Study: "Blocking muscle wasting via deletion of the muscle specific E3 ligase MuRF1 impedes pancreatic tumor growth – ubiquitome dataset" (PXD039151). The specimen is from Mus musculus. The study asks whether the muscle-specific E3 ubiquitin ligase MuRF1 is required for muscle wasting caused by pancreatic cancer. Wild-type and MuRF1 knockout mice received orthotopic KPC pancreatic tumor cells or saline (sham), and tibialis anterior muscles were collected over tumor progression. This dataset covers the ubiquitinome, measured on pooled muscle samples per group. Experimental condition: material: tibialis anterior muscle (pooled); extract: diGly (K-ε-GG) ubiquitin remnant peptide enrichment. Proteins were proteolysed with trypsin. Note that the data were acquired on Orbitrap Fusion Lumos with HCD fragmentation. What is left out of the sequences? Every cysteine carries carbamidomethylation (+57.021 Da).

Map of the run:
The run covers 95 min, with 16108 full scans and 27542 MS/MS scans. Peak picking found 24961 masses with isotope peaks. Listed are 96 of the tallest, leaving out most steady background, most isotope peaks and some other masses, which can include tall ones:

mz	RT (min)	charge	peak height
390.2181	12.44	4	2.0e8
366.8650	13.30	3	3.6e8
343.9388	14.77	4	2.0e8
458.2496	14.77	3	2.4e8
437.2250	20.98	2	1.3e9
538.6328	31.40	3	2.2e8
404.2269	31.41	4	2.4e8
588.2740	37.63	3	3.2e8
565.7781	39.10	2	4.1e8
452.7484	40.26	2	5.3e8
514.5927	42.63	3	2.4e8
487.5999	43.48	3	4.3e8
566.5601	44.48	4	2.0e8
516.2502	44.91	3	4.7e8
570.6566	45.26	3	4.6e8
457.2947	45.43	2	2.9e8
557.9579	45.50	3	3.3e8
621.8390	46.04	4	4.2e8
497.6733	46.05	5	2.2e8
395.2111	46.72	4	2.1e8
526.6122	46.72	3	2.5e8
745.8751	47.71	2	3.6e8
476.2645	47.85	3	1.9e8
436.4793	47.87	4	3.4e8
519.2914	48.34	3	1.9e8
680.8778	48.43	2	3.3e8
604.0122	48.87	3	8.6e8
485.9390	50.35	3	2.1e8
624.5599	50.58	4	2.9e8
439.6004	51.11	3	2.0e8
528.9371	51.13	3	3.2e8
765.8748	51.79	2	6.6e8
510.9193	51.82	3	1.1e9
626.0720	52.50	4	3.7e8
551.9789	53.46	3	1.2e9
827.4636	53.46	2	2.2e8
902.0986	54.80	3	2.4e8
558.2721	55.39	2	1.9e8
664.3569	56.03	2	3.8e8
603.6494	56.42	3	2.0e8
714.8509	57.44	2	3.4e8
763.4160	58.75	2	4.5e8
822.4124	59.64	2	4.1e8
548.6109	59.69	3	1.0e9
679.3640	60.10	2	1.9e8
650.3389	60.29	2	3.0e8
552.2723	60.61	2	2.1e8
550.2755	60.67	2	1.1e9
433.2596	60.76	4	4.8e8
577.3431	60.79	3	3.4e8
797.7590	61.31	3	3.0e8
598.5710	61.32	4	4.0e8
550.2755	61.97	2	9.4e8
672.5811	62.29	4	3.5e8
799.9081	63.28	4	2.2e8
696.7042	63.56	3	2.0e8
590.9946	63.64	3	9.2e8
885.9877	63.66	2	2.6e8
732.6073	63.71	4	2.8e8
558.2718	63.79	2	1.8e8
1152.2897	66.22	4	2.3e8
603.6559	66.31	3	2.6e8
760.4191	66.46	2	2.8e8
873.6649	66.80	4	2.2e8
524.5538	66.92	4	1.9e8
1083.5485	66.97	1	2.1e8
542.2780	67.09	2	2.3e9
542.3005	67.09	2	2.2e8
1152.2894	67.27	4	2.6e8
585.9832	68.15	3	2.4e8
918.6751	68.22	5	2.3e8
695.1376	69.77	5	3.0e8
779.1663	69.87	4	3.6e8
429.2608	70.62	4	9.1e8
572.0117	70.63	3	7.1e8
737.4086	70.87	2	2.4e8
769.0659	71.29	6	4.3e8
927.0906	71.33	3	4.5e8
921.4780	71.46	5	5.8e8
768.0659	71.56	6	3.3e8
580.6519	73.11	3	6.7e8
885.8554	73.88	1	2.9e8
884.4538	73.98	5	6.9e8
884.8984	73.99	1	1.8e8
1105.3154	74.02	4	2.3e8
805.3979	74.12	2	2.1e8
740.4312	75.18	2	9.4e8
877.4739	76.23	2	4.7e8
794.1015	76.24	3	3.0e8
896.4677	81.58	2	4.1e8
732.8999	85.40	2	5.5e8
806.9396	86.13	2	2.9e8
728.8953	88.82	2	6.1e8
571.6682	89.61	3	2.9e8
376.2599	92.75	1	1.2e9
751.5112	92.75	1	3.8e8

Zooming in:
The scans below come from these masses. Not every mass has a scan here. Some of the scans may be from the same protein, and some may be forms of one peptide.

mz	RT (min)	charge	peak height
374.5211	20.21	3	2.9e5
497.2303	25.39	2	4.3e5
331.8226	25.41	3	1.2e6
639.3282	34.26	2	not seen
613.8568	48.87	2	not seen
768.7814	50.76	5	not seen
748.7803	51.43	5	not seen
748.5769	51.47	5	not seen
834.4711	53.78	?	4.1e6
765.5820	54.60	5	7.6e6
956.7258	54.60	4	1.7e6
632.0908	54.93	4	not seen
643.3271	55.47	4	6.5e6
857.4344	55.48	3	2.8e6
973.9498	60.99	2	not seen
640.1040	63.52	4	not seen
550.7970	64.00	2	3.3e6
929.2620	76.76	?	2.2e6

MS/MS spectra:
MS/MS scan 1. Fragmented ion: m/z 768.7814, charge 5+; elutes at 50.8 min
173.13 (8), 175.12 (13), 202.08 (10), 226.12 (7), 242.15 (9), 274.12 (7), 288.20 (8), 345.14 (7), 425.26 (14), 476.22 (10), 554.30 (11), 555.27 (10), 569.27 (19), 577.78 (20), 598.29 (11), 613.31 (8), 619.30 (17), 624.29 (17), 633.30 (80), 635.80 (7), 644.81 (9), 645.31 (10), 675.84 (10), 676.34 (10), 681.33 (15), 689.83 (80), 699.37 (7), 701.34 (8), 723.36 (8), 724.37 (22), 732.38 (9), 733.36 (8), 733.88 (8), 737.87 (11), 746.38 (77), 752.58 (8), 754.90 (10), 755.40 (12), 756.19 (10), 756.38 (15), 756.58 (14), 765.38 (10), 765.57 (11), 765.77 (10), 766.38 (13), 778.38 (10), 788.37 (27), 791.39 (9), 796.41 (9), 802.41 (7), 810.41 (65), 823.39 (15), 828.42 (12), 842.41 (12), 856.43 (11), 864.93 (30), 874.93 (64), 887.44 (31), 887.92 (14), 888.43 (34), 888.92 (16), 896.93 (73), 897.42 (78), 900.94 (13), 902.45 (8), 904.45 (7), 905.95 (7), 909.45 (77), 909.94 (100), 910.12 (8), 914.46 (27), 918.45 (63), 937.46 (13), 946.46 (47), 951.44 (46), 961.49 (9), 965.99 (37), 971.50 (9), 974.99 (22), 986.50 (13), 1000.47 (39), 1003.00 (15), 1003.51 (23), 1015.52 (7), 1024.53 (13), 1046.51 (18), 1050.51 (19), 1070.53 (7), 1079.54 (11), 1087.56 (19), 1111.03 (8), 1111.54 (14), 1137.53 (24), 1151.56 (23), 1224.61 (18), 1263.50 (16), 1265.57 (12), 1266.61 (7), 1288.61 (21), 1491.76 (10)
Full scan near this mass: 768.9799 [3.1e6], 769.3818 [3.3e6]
Sequence: SNIDRLEGDHQLLQESLVFDNKHTVYSM(+15.99)EHIR 0.99
Source protein: Alpha-actinin-3 (Actn3, O88990)
Marked peaks: {"y(1)": 175.12, "b(2)": 202.08, "int QL": 242.15, "y(2)": 288.20, "int QES": 345.14, "y(3)": 425.26, "y(7)^2": 476.22, "y(4)": 554.30, "b(10)^2": 569.27, "y(14)^3": 598.29, "b(11)-18^2": 624.29, "b(11)^2": 633.30, "y(10)-18^2": 635.80, "y(10)^2": 644.81, "y(10)^2 isotope": 645.31, "b(12)-17^2": 681.33, "b(12)^2": 689.83, "b(6)": 699.37, "y(5)": 701.34, "y(6)-64": 724.37, "b(19)^3": 732.38, "b(13)-17^2": 737.87, "b(13)^2": 746.38, "p-17^5": 765.38, "y(6)": 788.37, "y(13)-64^2": 791.39, "b(14)^2": 810.41, "y(13)^2": 823.39, "b(7)": 828.42, "y(14)-64^2": 864.93, "b(15)^2": 874.93, "y(7)-64": 887.44, "y(14)-18^2": 887.92, "y(14)-17^2": 888.43, "y(14)^2": 896.93, "b(16)-18^2": 909.45, "b(16)-17^2": 909.94, "y(15)-64^2": 914.46, "b(16)^2": 918.45, "y(15)-18^2": 937.46, "y(15)^2": 946.46, "y(7)": 951.44, "b(17)-18^2": 965.99, "b(17)^2": 974.99, "b(9)": 1000.47, "y(16)^2": 1003.00, "y(16)^2 isotope": 1003.51, "b(18)-18^2": 1015.52, "b(18)^2": 1024.53, "y(17)^2": 1046.51, "y(8)": 1050.51, "y(9)-64": 1087.56, "y(18)^2": 1111.03, "y(18)^2 isotope": 1111.54, "b(10)": 1137.53, "y(9)": 1151.56, "y(10)-64": 1224.61, "b(11)": 1265.57, "y(10)": 1288.61, "b(13)": 1491.76}

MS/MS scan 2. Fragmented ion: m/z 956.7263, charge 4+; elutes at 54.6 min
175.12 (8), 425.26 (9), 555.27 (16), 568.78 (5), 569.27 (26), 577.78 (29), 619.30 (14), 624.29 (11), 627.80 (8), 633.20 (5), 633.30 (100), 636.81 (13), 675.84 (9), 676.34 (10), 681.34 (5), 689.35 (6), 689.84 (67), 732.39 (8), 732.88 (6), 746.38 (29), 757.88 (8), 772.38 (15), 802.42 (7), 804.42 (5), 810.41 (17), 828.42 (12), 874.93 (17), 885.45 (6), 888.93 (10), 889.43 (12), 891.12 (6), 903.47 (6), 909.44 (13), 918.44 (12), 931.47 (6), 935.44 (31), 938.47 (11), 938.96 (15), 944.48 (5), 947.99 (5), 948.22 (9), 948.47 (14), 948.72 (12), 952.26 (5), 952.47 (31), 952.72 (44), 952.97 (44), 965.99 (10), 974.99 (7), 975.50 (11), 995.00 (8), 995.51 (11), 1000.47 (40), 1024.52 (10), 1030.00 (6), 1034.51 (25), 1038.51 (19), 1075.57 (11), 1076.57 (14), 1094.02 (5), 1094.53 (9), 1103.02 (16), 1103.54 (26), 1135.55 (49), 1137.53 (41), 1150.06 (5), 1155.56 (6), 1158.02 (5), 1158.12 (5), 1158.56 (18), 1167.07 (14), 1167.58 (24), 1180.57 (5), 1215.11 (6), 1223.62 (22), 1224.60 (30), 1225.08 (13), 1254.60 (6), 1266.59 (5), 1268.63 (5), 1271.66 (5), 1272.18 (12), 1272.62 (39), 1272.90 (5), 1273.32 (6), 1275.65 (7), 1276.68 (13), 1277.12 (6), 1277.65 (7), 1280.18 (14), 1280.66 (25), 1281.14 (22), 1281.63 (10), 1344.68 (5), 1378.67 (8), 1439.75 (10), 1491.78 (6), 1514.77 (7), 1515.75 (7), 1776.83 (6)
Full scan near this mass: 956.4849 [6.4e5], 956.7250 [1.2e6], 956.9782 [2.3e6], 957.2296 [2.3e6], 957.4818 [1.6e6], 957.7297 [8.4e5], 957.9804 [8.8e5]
Compared with scan 1, the neutral mass is about 15.99 Da lighter. Recurring here: scan 1's b(14)^2, b(15)^2, b(16)^2, b(17)^2, b(18)^2, b(19)^3, y(1) and y(3). Moved by the same mass: that scan's y(6) to 772.38, y(7) to 935.44, y(8) to 1034.51, y(9) to 1135.55, y(10) to 1272.62.
Sequence: SNIDRLEGDHQLLQESLVFDNKHTVYSMEHIR 0.99
Source protein: Alpha-actinin-3 (Actn3, O88990)
Marked peaks: {"y(1)": 175.12, "y(3)": 425.26, "b(10)^2": 569.27, "b(11)-18^2": 624.29, "y(10)-18^2": 627.80, "b(11)^2": 633.30, "y(10)^2": 636.81, "b(12)-17^2": 681.34, "b(12)^2": 689.84, "b(19)^3": 732.39, "b(13)^2": 746.38, "y(12)^2": 757.88, "y(6)": 772.38, "b(14)^2": 810.41, "b(7)": 828.42, "b(15)^2": 874.93, "b(8)": 885.45, "y(14)^2": 888.93, "y(14)^2 isotope": 889.43, "b(16)-18^2": 909.44, "b(16)^2": 918.44, "y(7)": 935.44, "y(15)^2": 938.47, "y(15)^2 isotope": 938.96, "p-17^4": 952.47, "p-17^4 isotope": 952.72, "p-17^4 2nd isotope": 952.97, "b(17)-18^2": 965.99, "b(17)^2": 974.99, "b(17)^2 isotope": 975.50, "y(16)^2": 995.00, "y(16)^2 isotope": 995.51, "b(9)": 1000.47, "b(18)^2": 1024.52, "y(17)-17^2": 1030.00, "y(8)": 1034.51, "y(17)^2": 1038.51, "y(18)-18^2": 1094.02, "y(18)-17^2": 1094.53, "y(18)^2": 1103.02, "y(9)": 1135.55, "b(10)": 1137.53, "b(20)^2": 1155.56, "y(19)-17^2": 1158.56, "y(19)^2": 1167.07, "y(19)^2 isotope": 1167.58, "y(20)-17^2": 1215.11, "y(20)^2": 1223.62, "y(10)-18": 1254.60, "y(21)-17^2": 1271.66, "y(10)": 1272.62, "y(21)^2": 1280.18, "b(12)": 1378.67, "b(13)": 1491.78, "y(12)": 1514.77, "y(14)": 1776.83}

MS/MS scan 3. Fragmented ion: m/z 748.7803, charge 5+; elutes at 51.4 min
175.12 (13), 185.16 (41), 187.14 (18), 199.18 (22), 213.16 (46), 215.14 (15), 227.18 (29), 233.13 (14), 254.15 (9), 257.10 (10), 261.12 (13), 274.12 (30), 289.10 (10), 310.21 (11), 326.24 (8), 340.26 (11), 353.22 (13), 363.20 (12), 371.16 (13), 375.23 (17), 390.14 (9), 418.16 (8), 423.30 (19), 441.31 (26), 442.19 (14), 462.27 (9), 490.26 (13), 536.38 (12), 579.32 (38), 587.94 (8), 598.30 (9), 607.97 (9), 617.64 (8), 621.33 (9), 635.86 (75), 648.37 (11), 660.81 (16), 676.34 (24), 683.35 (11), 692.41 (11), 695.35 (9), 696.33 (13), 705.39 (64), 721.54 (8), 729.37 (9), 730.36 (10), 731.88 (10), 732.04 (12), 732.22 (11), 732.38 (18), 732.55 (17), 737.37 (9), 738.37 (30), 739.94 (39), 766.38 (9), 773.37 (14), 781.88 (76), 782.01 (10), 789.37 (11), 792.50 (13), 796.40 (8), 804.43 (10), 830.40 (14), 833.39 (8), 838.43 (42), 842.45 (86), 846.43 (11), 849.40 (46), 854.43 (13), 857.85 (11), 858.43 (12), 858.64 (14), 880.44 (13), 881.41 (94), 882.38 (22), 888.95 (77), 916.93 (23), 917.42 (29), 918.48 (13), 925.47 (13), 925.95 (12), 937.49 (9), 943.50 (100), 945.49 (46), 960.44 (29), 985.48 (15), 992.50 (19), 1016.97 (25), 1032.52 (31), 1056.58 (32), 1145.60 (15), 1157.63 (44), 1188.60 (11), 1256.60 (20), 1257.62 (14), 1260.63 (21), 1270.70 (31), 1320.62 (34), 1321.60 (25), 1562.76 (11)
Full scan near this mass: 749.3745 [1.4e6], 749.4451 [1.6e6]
Sequence: ICQTYGLRPK(+114.04)SGNPYITLSSQDINNKWDTVR isolated at M+1 0.95
Source protein: Alpha-actinin-3 (Actn3, O88990)
Marked peaks: {"y(1)": 175.12, "b(2)": 274.12, "y(3)": 375.23, "int CQT": 390.14, "int SSQD": 418.16, "y(4)": 490.26, "int PK(+114.04)SGN": 598.30, "y(5)": 676.34, "int PK(+114.04)SGNP": 695.35, "b(12)-18^2": 729.37, "b(12)^2": 738.37, "y(13)-17^2": 773.37, "y(13)^2": 781.88, "y(6)": 804.43, "y(14)^2": 838.43, "y(15)-17^2": 880.44, "y(15)^2": 888.95, "b(15)-17^2": 916.93, "y(7)": 918.48, "b(15)^2": 925.47, "y(16)^2": 945.49, "b(8)": 992.50, "y(8)": 1032.52, "y(9)": 1145.60, "y(10)": 1260.63, "y(13)": 1562.76}

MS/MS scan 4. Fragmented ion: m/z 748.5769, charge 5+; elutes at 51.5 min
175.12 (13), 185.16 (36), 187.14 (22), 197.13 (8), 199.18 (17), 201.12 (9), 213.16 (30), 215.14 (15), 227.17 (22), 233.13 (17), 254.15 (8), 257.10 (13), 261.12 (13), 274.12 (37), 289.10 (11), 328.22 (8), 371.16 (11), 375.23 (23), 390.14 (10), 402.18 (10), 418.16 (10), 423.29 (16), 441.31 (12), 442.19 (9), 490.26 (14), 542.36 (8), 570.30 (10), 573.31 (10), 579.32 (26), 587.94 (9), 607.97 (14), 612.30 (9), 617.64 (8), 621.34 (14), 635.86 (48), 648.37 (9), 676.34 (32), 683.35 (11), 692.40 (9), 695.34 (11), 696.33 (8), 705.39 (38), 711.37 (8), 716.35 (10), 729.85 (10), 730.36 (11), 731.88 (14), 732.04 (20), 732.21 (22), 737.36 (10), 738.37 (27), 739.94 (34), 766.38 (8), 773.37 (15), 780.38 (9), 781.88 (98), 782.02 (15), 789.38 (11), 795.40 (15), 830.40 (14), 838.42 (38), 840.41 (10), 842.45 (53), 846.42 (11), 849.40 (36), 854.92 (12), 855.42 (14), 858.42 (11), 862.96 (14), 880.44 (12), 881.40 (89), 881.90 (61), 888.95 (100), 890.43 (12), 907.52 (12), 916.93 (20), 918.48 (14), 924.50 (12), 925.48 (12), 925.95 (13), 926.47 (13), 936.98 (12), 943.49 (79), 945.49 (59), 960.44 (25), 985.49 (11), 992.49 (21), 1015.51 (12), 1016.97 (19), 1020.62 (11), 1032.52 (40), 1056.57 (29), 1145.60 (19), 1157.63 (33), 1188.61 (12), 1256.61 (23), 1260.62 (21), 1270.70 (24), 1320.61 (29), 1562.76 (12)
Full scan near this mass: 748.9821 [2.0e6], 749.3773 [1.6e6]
Sequence: ICQTYGLRPK(+114.04)SGNPYITLSSQDINNKWDTVR 0.99
Source protein: Alpha-actinin-3 (Actn3, O88990)
Marked peaks: {"y(1)": 175.12, "b(2)": 274.12, "int ITL": 328.22, "y(3)": 375.23, "int CQT": 390.14, "b(3)": 402.18, "int SSQD": 418.16, "y(4)": 490.26, "y(9)^2": 573.31, "y(5)": 676.34, "int PK(+114.04)SGNP": 695.34, "b(12)-17^2": 729.85, "b(12)-17^2 isotope": 730.36, "b(12)^2": 738.37, "y(13)-17^2": 773.37, "y(13)^2": 781.88, "b(13)^2": 795.40, "y(14)^2": 838.42, "y(15)-17^2": 880.44, "y(15)^2": 888.95, "b(15)-17^2": 916.93, "y(7)": 918.48, "y(16)-17^2": 936.98, "y(16)^2": 945.49, "b(8)": 992.49, "y(8)-17": 1015.51, "y(8)": 1032.52, "y(9)": 1145.60, "y(10)": 1260.62, "y(13)": 1562.76}
Likely co-fragmented peptide: LILTLTHGSVVSTR (2+, m/z 748.94): b(2) 227.17, b(4) 441.31, y(7) 705.39, y(8) 842.45, y(9) 943.49, y(10) 1056.57, y(11) 1157.63

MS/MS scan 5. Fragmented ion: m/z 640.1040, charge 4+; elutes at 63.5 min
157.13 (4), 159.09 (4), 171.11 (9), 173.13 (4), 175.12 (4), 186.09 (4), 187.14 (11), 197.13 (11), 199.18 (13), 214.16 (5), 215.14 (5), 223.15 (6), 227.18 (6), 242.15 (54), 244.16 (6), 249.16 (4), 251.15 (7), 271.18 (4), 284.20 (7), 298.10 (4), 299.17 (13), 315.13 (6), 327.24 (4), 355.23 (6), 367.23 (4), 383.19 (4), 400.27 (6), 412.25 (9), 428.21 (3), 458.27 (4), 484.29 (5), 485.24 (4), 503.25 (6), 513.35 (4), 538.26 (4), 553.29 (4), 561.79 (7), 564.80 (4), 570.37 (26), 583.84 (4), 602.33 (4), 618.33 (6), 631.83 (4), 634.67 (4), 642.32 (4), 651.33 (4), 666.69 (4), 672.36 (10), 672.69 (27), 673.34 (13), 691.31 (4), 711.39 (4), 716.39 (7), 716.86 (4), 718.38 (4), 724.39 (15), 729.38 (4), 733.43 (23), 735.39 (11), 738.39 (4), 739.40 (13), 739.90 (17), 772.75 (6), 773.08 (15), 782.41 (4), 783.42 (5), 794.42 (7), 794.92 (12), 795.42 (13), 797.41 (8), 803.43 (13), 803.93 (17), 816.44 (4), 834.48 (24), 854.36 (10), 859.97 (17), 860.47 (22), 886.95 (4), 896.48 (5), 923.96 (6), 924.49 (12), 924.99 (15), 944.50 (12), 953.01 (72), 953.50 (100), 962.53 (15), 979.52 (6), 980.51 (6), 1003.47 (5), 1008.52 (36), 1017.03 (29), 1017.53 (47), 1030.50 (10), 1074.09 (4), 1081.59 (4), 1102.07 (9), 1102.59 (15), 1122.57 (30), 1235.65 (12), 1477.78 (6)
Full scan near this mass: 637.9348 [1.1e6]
Sequence: GAILGIQGEIQK(+114.04)ICQTYGLRPK 0.99
Source protein: Alpha-actinin-3 (Actn3, O88990)
Marked peaks: {"int LG": 171.11, "int QG": 186.09, "int IL-28": 199.18, "a(3)": 214.16, "int IL": 227.18, "b(3)": 242.15, "y(2)": 244.16, "int ILG": 284.20, "int GIQ": 299.17, "int QGE": 315.13, "b(4)": 355.23, "y(3)": 400.27, "b(5)": 412.25, "int IQGE": 428.21, "int IQK(+114.04)": 484.29, "y(4)": 513.35, "y(9)^2": 561.79, "y(5)": 570.37, "y(10)^2": 618.33, "y(6)": 733.43, "y(11)^2": 739.40, "y(11)^2 isotope": 739.90, "y(19)^3": 772.75, "y(19)^3 isotope": 773.08, "y(12)-18^2": 794.42, "y(12)-17^2": 794.92, "y(12)-17^2 isotope": 795.42, "y(12)^2": 803.43, "y(12)^2 isotope": 803.93, "y(7)": 834.48, "y(13)^2": 859.97, "y(13)^2 isotope": 860.47, "y(14)^2": 924.49, "y(14)^2 isotope": 924.99, "y(15)-17^2": 944.50, "y(15)^2": 953.01, "y(15)^2 isotope": 953.50, "y(8)": 962.53, "y(16)-17^2": 1008.52, "y(16)^2": 1017.03, "y(16)^2 isotope": 1017.53, "y(18)^2": 1102.07, "y(9)": 1122.57, "y(10)": 1235.65, "y(11)": 1477.78}

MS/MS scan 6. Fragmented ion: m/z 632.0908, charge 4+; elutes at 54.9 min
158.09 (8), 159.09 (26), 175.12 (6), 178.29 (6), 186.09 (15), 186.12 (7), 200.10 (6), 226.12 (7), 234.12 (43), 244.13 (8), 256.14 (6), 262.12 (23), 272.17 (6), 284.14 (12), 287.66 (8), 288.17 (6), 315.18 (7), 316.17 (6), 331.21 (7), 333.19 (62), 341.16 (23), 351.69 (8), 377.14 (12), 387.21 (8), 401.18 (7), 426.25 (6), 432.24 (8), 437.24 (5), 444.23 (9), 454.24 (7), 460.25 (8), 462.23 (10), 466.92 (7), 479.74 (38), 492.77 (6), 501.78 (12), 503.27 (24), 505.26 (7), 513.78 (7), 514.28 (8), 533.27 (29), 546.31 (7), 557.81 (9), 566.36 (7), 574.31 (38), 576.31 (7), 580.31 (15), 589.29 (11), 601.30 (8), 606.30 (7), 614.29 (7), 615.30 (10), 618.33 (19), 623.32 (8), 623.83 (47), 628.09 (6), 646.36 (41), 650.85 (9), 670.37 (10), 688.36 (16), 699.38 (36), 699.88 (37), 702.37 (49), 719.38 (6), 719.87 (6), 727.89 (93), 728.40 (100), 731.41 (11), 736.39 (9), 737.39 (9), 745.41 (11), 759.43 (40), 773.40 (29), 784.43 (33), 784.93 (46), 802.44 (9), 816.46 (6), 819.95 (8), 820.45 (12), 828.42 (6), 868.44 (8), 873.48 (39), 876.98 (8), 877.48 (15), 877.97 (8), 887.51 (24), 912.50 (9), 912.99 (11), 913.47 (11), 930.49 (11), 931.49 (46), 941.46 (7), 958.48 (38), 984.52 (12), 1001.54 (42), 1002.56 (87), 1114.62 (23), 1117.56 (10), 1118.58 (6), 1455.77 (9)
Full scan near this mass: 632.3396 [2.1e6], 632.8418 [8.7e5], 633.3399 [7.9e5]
Sequence: RQFAAQANAIGPWIQGKVEEVGR 0.99
Source protein: Alpha-actinin-3 (Actn3, O88990)
Marked peaks: {"y(1)-17": 158.09, "imm. W": 159.09, "y(1)": 175.12, "int AN": 186.09, "int GK": 186.12, "int AQ": 200.10, "int PW-28": 256.14, "int PW": 284.14, "b(5)^2": 287.66, "y(3)": 331.21, "int GPW": 341.16, "b(6)^2": 351.69, "b(7)^2": 387.21, "b(3)": 432.24, "y(8)^2": 437.24, "b(8)^2": 444.23, "int IGPW": 454.24, "y(4)": 460.25, "b(9)^2": 479.74, "b(4)": 503.27, "a(5)": 546.31, "y(10)^2": 557.81, "b(5)": 574.31, "y(5)": 589.29, "b(18)^3": 646.36, "y(11)^2": 650.85, "y(6)": 688.36, "y(12)^2": 699.38, "y(12)^2 isotope": 699.88, "b(6)": 702.37, "y(13)-17^2": 719.38, "y(13)-17^2 isotope": 719.87, "y(13)^2": 727.89, "y(13)^2 isotope": 728.40, "a(7)": 745.41, "b(7)": 773.40, "y(14)^2": 784.43, "y(14)^2 isotope": 784.93, "y(7)": 816.46, "y(15)^2": 819.95, "y(15)^2 isotope": 820.45, "y(8)": 873.48, "y(16)^2": 876.98, "y(16)^2 isotope": 877.48, "y(17)^2": 912.50, "a(9)": 930.49, "b(9)-17": 941.46, "b(9)": 958.48, "y(9)-17": 984.52, "y(9)": 1001.54, "y(10)": 1114.62}
Likely co-fragmented peptide: NFDKILAEWK (2+, m/z 632.34): b(2) 262.12, y(2) 333.19, b(3) 377.14, y(3) 462.23, y(4) 533.27, b(5) 618.33, b(6) 731.41, y(6) 759.43, b(7) 802.44, b(8) 931.49, y(8) 1002.56

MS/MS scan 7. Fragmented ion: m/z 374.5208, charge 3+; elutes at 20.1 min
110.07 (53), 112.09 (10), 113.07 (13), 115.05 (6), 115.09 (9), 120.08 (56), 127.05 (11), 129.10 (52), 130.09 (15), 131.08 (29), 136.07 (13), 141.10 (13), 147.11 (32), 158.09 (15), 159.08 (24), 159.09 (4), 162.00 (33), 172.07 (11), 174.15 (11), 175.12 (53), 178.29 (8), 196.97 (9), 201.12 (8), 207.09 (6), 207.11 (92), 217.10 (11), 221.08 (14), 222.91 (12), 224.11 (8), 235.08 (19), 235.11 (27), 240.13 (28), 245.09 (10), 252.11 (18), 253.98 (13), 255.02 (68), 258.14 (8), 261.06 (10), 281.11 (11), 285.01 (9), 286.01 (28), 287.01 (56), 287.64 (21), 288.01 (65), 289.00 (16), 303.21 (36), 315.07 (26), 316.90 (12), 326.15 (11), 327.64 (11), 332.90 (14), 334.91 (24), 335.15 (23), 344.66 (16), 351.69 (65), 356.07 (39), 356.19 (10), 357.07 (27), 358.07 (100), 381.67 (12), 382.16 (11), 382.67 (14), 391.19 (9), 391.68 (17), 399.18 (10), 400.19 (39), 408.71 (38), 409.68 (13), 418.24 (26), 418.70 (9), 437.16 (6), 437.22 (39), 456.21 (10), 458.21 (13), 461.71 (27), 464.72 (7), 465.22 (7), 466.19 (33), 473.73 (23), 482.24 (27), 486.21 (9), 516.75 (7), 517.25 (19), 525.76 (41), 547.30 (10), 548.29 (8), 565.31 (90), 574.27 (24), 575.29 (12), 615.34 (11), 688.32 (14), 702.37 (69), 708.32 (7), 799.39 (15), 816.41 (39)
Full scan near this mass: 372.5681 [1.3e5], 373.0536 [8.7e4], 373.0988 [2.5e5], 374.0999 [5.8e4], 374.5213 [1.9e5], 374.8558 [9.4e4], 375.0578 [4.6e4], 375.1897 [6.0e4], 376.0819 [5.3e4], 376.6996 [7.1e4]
Sequence: ASFNHFDRK 0.99
Source protein: Alpha-actinin-3 (Actn3, O88990)
Marked peaks: {"imm. H": 110.07, "imm. R-17": 112.09, "imm. F": 120.08, "y(1)-18": 129.10, "y(1)-17": 130.09, "a(2)": 131.08, "y(1)": 147.11, "b(2)": 159.08, "y(2)": 303.21, "y(5)^2": 351.69, "int FNH": 399.18, "y(6)-17^2": 400.19, "y(6)^2": 408.71, "y(3)": 418.24, "y(7)-17^2": 473.73, "y(7)^2": 482.24, "int SFNH": 486.21, "y(8)-18^2": 516.75, "y(8)-17^2": 517.25, "y(8)^2": 525.76, "y(4)-18": 547.30, "y(4)-17": 548.29, "y(4)": 565.31, "y(5)": 702.37, "y(6)-17": 799.39, "y(6)": 816.41}

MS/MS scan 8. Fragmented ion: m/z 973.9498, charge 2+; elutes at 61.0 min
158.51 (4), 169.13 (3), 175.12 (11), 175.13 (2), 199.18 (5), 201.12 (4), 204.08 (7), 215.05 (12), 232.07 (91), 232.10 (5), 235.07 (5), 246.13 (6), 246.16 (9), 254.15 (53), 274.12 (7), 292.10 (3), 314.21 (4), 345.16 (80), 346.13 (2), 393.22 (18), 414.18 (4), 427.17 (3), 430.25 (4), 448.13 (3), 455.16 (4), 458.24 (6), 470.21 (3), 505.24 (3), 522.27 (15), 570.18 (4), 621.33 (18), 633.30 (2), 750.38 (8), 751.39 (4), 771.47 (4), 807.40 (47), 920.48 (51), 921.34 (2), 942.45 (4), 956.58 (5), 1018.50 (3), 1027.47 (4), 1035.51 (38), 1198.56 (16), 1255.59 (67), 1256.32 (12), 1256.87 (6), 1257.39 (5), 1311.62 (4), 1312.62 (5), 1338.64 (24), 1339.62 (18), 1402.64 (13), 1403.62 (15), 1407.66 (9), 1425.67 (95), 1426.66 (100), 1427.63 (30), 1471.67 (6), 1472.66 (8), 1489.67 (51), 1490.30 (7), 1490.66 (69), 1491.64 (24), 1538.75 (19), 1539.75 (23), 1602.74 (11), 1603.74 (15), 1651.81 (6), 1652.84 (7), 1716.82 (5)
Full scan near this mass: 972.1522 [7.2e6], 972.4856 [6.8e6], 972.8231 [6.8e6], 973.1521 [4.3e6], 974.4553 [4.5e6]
Sequence: ACLISM(+15.99)GYDLGEVEFAR 0.99
Source protein: Alpha-actinin-3 (Actn3, O88990)
Marked peaks: {"y(1)": 175.12, "int IS": 201.12, "a(2)": 204.08, "b(2)": 232.07, "int SM(+15.99)": 235.07, "int CL-28": 246.13, "y(2)": 246.16, "int CL": 274.12, "int SM(+15.99)G": 292.10, "int LIS": 314.21, "b(3)": 345.16, "y(3)": 393.22, "a(4)": 430.25, "int SM(+15.99)GY": 455.16, "b(4)": 458.24, "y(4)-17": 505.24, "y(4)": 522.27, "y(5)": 621.33, "y(6)": 750.38, "y(7)": 807.40, "y(8)": 920.48, "y(9)": 1035.51, "y(10)": 1198.56, "y(11)": 1255.59, "y(12)-64": 1338.64, "y(12)": 1402.64, "y(13)-64": 1425.67, "y(13)-64 isotope": 1426.66, "y(13)-18": 1471.67, "y(13)": 1489.67, "y(14)-64": 1538.75, "y(14)-64 isotope": 1539.75, "y(14)": 1602.74, "y(14) isotope": 1603.74}

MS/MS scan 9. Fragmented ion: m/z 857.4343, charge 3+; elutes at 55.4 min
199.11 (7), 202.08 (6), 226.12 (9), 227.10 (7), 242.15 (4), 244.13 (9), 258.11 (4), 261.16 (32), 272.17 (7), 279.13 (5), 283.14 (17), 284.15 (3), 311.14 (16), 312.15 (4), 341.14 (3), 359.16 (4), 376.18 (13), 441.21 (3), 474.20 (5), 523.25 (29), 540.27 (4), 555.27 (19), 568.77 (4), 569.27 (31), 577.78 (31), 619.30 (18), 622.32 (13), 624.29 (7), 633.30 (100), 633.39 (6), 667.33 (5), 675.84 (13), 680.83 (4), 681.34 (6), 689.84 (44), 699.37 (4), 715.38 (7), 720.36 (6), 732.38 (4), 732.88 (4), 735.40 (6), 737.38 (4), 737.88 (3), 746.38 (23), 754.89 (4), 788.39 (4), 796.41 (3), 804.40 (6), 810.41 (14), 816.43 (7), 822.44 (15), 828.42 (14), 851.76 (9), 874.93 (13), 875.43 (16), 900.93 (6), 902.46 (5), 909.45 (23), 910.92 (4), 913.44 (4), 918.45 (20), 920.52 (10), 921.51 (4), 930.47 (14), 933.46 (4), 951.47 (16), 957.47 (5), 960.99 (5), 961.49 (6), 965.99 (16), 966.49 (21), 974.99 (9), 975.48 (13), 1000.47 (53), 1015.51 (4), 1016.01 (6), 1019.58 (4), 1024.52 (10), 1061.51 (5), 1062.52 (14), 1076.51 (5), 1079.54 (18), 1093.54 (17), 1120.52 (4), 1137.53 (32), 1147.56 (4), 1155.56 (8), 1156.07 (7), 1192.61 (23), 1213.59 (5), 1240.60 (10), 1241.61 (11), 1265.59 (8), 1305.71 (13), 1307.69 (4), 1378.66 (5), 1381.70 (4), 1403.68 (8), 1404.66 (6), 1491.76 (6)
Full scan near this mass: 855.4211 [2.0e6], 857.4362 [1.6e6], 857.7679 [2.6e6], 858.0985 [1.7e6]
Relative to scan 2, the neutral mass is about 1253.60 Da lighter. Shared peaks include scan 2's b(13), b(13)^2, b(14)^2, b(15)^2, b(16)^2, b(17)^2, b(18)^2 and b(20)^2. Shifted by that mass, divided by the ion's charge: that scan's y(19)^2 to 540.27 (y(9)^2 here).
Sequence: SNIDRLEGDHQLLQESLVFDNK 0.99
Source protein: Alpha-actinin-3 (Actn3, O88990)
Marked peaks: {"b(2)": 202.08, "int QL": 242.15, "y(2)-17": 244.13, "int QE": 258.11, "y(2)": 261.16, "y(3)-17": 359.16, "y(3)": 376.18, "y(4)": 523.25, "y(9)^2": 540.27, "b(10)^2": 569.27, "y(5)": 622.32, "b(11)-18^2": 624.29, "b(11)^2": 633.30, "b(12)-18^2": 680.83, "b(12)-17^2": 681.34, "b(12)^2": 689.84, "b(6)": 699.37, "y(6)": 735.40, "b(13)-18^2": 737.38, "b(13)-17^2": 737.88, "b(13)^2": 746.38, "b(14)^2": 810.41, "y(7)": 822.44, "b(7)": 828.42, "p-17^3": 851.76, "b(15)^2": 874.93, "b(15)^2 isotope": 875.43, "b(16)-18^2": 909.45, "b(16)^2": 918.45, "y(8)-18": 933.46, "y(8)": 951.47, "b(17)-18^2": 965.99, "b(17)-17^2": 966.49, "b(17)^2": 974.99, "b(9)": 1000.47, "b(18)-18^2": 1015.51, "b(18)-17^2": 1016.01, "b(18)^2": 1024.52, "y(9)-18": 1061.51, "y(9)-17": 1062.52, "y(9)": 1079.54, "b(10)-17": 1120.52, "b(10)": 1137.53, "b(20)^2": 1155.56, "y(10)": 1192.61, "b(11)": 1265.59, "y(11)": 1305.71, "b(12)": 1378.66, "b(13)": 1491.76}

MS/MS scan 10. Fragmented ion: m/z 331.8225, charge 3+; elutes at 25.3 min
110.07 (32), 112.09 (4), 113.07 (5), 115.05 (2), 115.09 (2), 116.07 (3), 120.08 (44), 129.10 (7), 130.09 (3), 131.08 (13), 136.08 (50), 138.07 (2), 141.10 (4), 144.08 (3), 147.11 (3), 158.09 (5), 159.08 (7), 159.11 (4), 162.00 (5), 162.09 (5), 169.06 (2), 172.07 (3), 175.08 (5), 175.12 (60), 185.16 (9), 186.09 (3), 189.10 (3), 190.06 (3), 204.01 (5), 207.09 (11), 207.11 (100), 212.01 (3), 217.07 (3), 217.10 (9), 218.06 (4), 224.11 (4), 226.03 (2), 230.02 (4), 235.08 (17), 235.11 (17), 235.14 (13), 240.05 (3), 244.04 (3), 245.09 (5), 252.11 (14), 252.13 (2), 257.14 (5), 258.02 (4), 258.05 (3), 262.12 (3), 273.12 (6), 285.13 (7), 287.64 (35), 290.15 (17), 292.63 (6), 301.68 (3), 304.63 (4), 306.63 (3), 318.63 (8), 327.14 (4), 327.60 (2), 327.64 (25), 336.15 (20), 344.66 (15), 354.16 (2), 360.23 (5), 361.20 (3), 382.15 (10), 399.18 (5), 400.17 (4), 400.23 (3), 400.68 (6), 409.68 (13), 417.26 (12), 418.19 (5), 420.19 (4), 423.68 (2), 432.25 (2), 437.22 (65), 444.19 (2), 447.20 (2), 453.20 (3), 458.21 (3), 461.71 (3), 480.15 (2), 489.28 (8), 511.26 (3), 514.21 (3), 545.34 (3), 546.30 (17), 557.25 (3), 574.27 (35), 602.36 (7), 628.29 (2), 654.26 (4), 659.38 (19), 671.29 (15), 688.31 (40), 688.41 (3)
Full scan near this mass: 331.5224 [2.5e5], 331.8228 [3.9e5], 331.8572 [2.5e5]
Compared with scan 7, this peptide measures about 128.09 Da lighter. Shared peaks include scan 7's b(2). Moved by the same mass, divided by the ion's charge: that scan's y(2) to 175.12 (y(1) here), y(3) to 290.15 (y(2) here), y(4) to 437.22 (y(3) here), y(5) to 574.27 (y(4) here), y(5)^2 to 287.64 (y(4)^2 here).
Sequence: ASFNHFDR 0.99
Source protein: Alpha-actinin-3 (Actn3, O88990) (or a close relative)
Marked peaks: {"imm. H": 110.07, "imm. R-17": 112.09, "imm. F": 120.08, "a(2)": 131.08, "y(1)-17": 158.09, "b(2)": 159.08, "y(1)": 175.12, "int SF-28": 207.11, "int SF-18": 217.10, "int NH-28": 224.11, "int SF": 235.11, "int NH": 252.11, "int HF-28": 257.14, "int FN": 262.12, "y(2)-17": 273.12, "int HF": 285.13, "y(4)^2": 287.64, "y(2)": 290.15, "y(5)-17^2": 336.15, "y(5)^2": 344.66, "int FNH": 399.18, "y(6)-17^2": 409.68, "y(6)^2": 418.19, "b(4)": 420.19, "y(3)": 437.22, "y(7)-17^2": 453.20, "y(7)^2": 461.71, "int NHFD": 514.21, "b(5)": 557.25, "y(4)": 574.27, "y(5)-17": 671.29, "y(5)": 688.31}

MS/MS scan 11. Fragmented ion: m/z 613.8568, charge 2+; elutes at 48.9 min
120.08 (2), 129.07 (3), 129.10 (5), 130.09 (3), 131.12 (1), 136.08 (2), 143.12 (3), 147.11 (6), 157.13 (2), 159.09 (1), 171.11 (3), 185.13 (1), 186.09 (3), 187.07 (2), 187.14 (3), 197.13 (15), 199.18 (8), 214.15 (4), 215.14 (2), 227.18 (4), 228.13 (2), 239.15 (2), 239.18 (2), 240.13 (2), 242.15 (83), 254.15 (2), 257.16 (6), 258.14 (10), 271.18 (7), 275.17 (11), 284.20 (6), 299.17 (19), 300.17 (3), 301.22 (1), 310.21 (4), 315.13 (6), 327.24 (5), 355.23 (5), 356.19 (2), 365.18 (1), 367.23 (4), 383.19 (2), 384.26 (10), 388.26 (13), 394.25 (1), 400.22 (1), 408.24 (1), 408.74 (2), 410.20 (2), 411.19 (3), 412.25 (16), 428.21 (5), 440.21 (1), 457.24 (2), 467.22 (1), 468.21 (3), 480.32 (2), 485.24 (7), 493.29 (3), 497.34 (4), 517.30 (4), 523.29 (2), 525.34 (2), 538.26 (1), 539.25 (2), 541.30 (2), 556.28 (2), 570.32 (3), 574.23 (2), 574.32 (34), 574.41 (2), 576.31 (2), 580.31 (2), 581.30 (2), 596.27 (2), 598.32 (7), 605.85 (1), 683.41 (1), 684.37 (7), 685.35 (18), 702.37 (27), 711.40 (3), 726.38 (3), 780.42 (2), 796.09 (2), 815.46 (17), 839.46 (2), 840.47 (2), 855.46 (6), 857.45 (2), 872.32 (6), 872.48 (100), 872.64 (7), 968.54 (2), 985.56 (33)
Relative to scan 5, this peptide measures about 1330.69 Da lighter. The peaks in common include that scan's b(3), b(4) and b(5).
Sequence: GAILGIQGEIQK 0.99
Source protein: Alpha-actinin-3 (Actn3, O88990)
Marked peaks: {"b(2)": 129.07, "y(1)-18": 129.10, "y(1)-17": 130.09, "int LG-28": 143.12, "y(1)": 147.11, "int AI-28": 157.13, "int LG": 171.11, "int AI": 185.13, "int QG": 186.09, "int GE": 187.07, "int IL-28": 199.18, "a(3)": 214.15, "int IL": 227.18, "b(3)": 242.15, "y(2)-18": 257.16, "y(2)-17": 258.14, "y(2)": 275.17, "int ILG": 284.20, "int GIQ": 299.17, "int QGE": 315.13, "a(4)": 327.24, "b(4)": 355.23, "int GIQG": 356.19, "a(5)": 384.26, "y(3)": 388.26, "b(5)-18": 394.25, "y(7)^2": 408.24, "b(5)": 412.25, "int IQGE": 428.21, "y(9)^2": 493.29, "a(6)": 497.34, "y(4)": 517.30, "b(6)": 525.34, "y(5)": 574.32, "y(6)-18": 684.37, "y(6)-17": 685.35, "y(6)": 702.37, "y(7)": 815.46, "b(9)": 839.46, "y(8)-17": 855.46, "y(8)": 872.48, "y(9)-17": 968.54, "y(9)": 985.56}

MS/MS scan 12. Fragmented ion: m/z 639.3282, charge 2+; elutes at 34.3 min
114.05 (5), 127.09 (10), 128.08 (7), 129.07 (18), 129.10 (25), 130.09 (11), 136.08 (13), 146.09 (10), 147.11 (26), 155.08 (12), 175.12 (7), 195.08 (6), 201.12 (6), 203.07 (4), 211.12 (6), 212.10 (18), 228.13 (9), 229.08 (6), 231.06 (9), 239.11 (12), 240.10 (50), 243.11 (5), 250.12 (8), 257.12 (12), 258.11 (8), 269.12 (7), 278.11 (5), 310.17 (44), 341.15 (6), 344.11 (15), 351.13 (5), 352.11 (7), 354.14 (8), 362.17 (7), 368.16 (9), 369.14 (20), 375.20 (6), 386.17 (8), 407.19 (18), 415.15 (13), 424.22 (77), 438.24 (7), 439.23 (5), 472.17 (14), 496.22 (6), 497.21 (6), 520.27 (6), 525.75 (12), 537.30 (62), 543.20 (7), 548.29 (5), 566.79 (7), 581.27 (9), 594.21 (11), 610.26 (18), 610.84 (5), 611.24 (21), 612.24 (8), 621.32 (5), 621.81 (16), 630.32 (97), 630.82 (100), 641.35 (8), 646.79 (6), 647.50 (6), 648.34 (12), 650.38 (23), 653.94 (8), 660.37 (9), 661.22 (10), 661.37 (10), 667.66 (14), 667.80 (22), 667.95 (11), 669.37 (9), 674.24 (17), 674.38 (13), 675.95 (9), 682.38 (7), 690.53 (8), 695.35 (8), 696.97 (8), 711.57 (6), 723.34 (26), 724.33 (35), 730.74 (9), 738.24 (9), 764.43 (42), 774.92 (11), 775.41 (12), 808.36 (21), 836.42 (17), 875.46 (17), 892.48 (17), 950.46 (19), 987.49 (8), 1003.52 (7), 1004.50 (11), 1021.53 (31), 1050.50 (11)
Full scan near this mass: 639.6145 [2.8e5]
Sequence: QQEQNIINYK 0.99
Source protein: Alpha-actinin-3 (Actn3, O88990)
Marked peaks: {"y(1)-18": 129.10, "y(1)-17": 130.09, "imm. Y": 136.08, "y(1)": 147.11, "int NI": 228.13, "b(2)-18": 239.11, "b(2)-17": 240.10, "int QN": 243.11, "int NY-28": 250.12, "b(2)": 257.12, "int QE": 258.11, "int NY": 278.11, "y(2)": 310.17, "b(3)-18": 368.16, "b(3)-17": 369.14, "b(3)": 386.17, "y(3)-17": 407.19, "y(3)": 424.22, "b(4)-18": 496.22, "y(4)-17": 520.27, "y(4)": 537.30, "b(5)-18": 610.26, "b(5)-17": 611.24, "p-18^2": 630.32, "p-18^2 isotope": 630.82, "y(5)": 650.38, "b(6)-18": 723.34, "b(6)-17": 724.33, "y(6)": 764.43, "b(7)-18": 836.42, "y(7)-17": 875.46, "y(7)": 892.48, "b(8)-18": 950.46, "y(8)-18": 1003.52, "y(8)-17": 1004.50, "y(8)": 1021.53}

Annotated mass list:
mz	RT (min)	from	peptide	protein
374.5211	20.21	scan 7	ASFNHFDRK	Actn3
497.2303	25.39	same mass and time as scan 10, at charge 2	ASFNHFDR	Actn3 (or a close relative)
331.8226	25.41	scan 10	ASFNHFDR	Actn3 (or a close relative)
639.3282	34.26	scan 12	QQEQNIINYK	Actn3
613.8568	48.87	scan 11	GAILGIQGEIQK	Actn3
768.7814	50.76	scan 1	SNIDRLEGDHQLLQESLVFDNKHTVYSM(+15.99)EHIR	Actn3
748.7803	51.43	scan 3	ICQTYGLRPK(+114.04)SGNPYITLSSQDINNKWDTVR isolated at M+1	Actn3
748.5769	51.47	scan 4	ICQTYGLRPK(+114.04)SGNPYITLSSQDINNKWDTVR	Actn3
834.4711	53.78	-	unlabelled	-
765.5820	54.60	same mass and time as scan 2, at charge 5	SNIDRLEGDHQLLQESLVFDNKHTVYSMEHIR	Actn3
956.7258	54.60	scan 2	SNIDRLEGDHQLLQESLVFDNKHTVYSMEHIR	Actn3
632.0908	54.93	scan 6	RQFAAQANAIGPWIQGKVEEVGR	Actn3
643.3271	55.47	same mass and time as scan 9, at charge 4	SNIDRLEGDHQLLQESLVFDNK	Actn3
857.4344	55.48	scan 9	SNIDRLEGDHQLLQESLVFDNK	Actn3
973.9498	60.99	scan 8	ACLISM(+15.99)GYDLGEVEFAR	Actn3
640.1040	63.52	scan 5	GAILGIQGEIQK(+114.04)ICQTYGLRPK	Actn3
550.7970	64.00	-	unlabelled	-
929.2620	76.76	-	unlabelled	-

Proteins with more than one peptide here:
- Scans 1, 2, 3, 4, 5, 6, 7, 8, 9, 10, 11 and 12: 10 peptides of Alpha-actinin-3 (Actn3, O88990). These scans cover residues 579-621, 646-668, 686-727, 766-774 and 786-802 of its 900 residues. 1 of the peptides could also come from a close relative.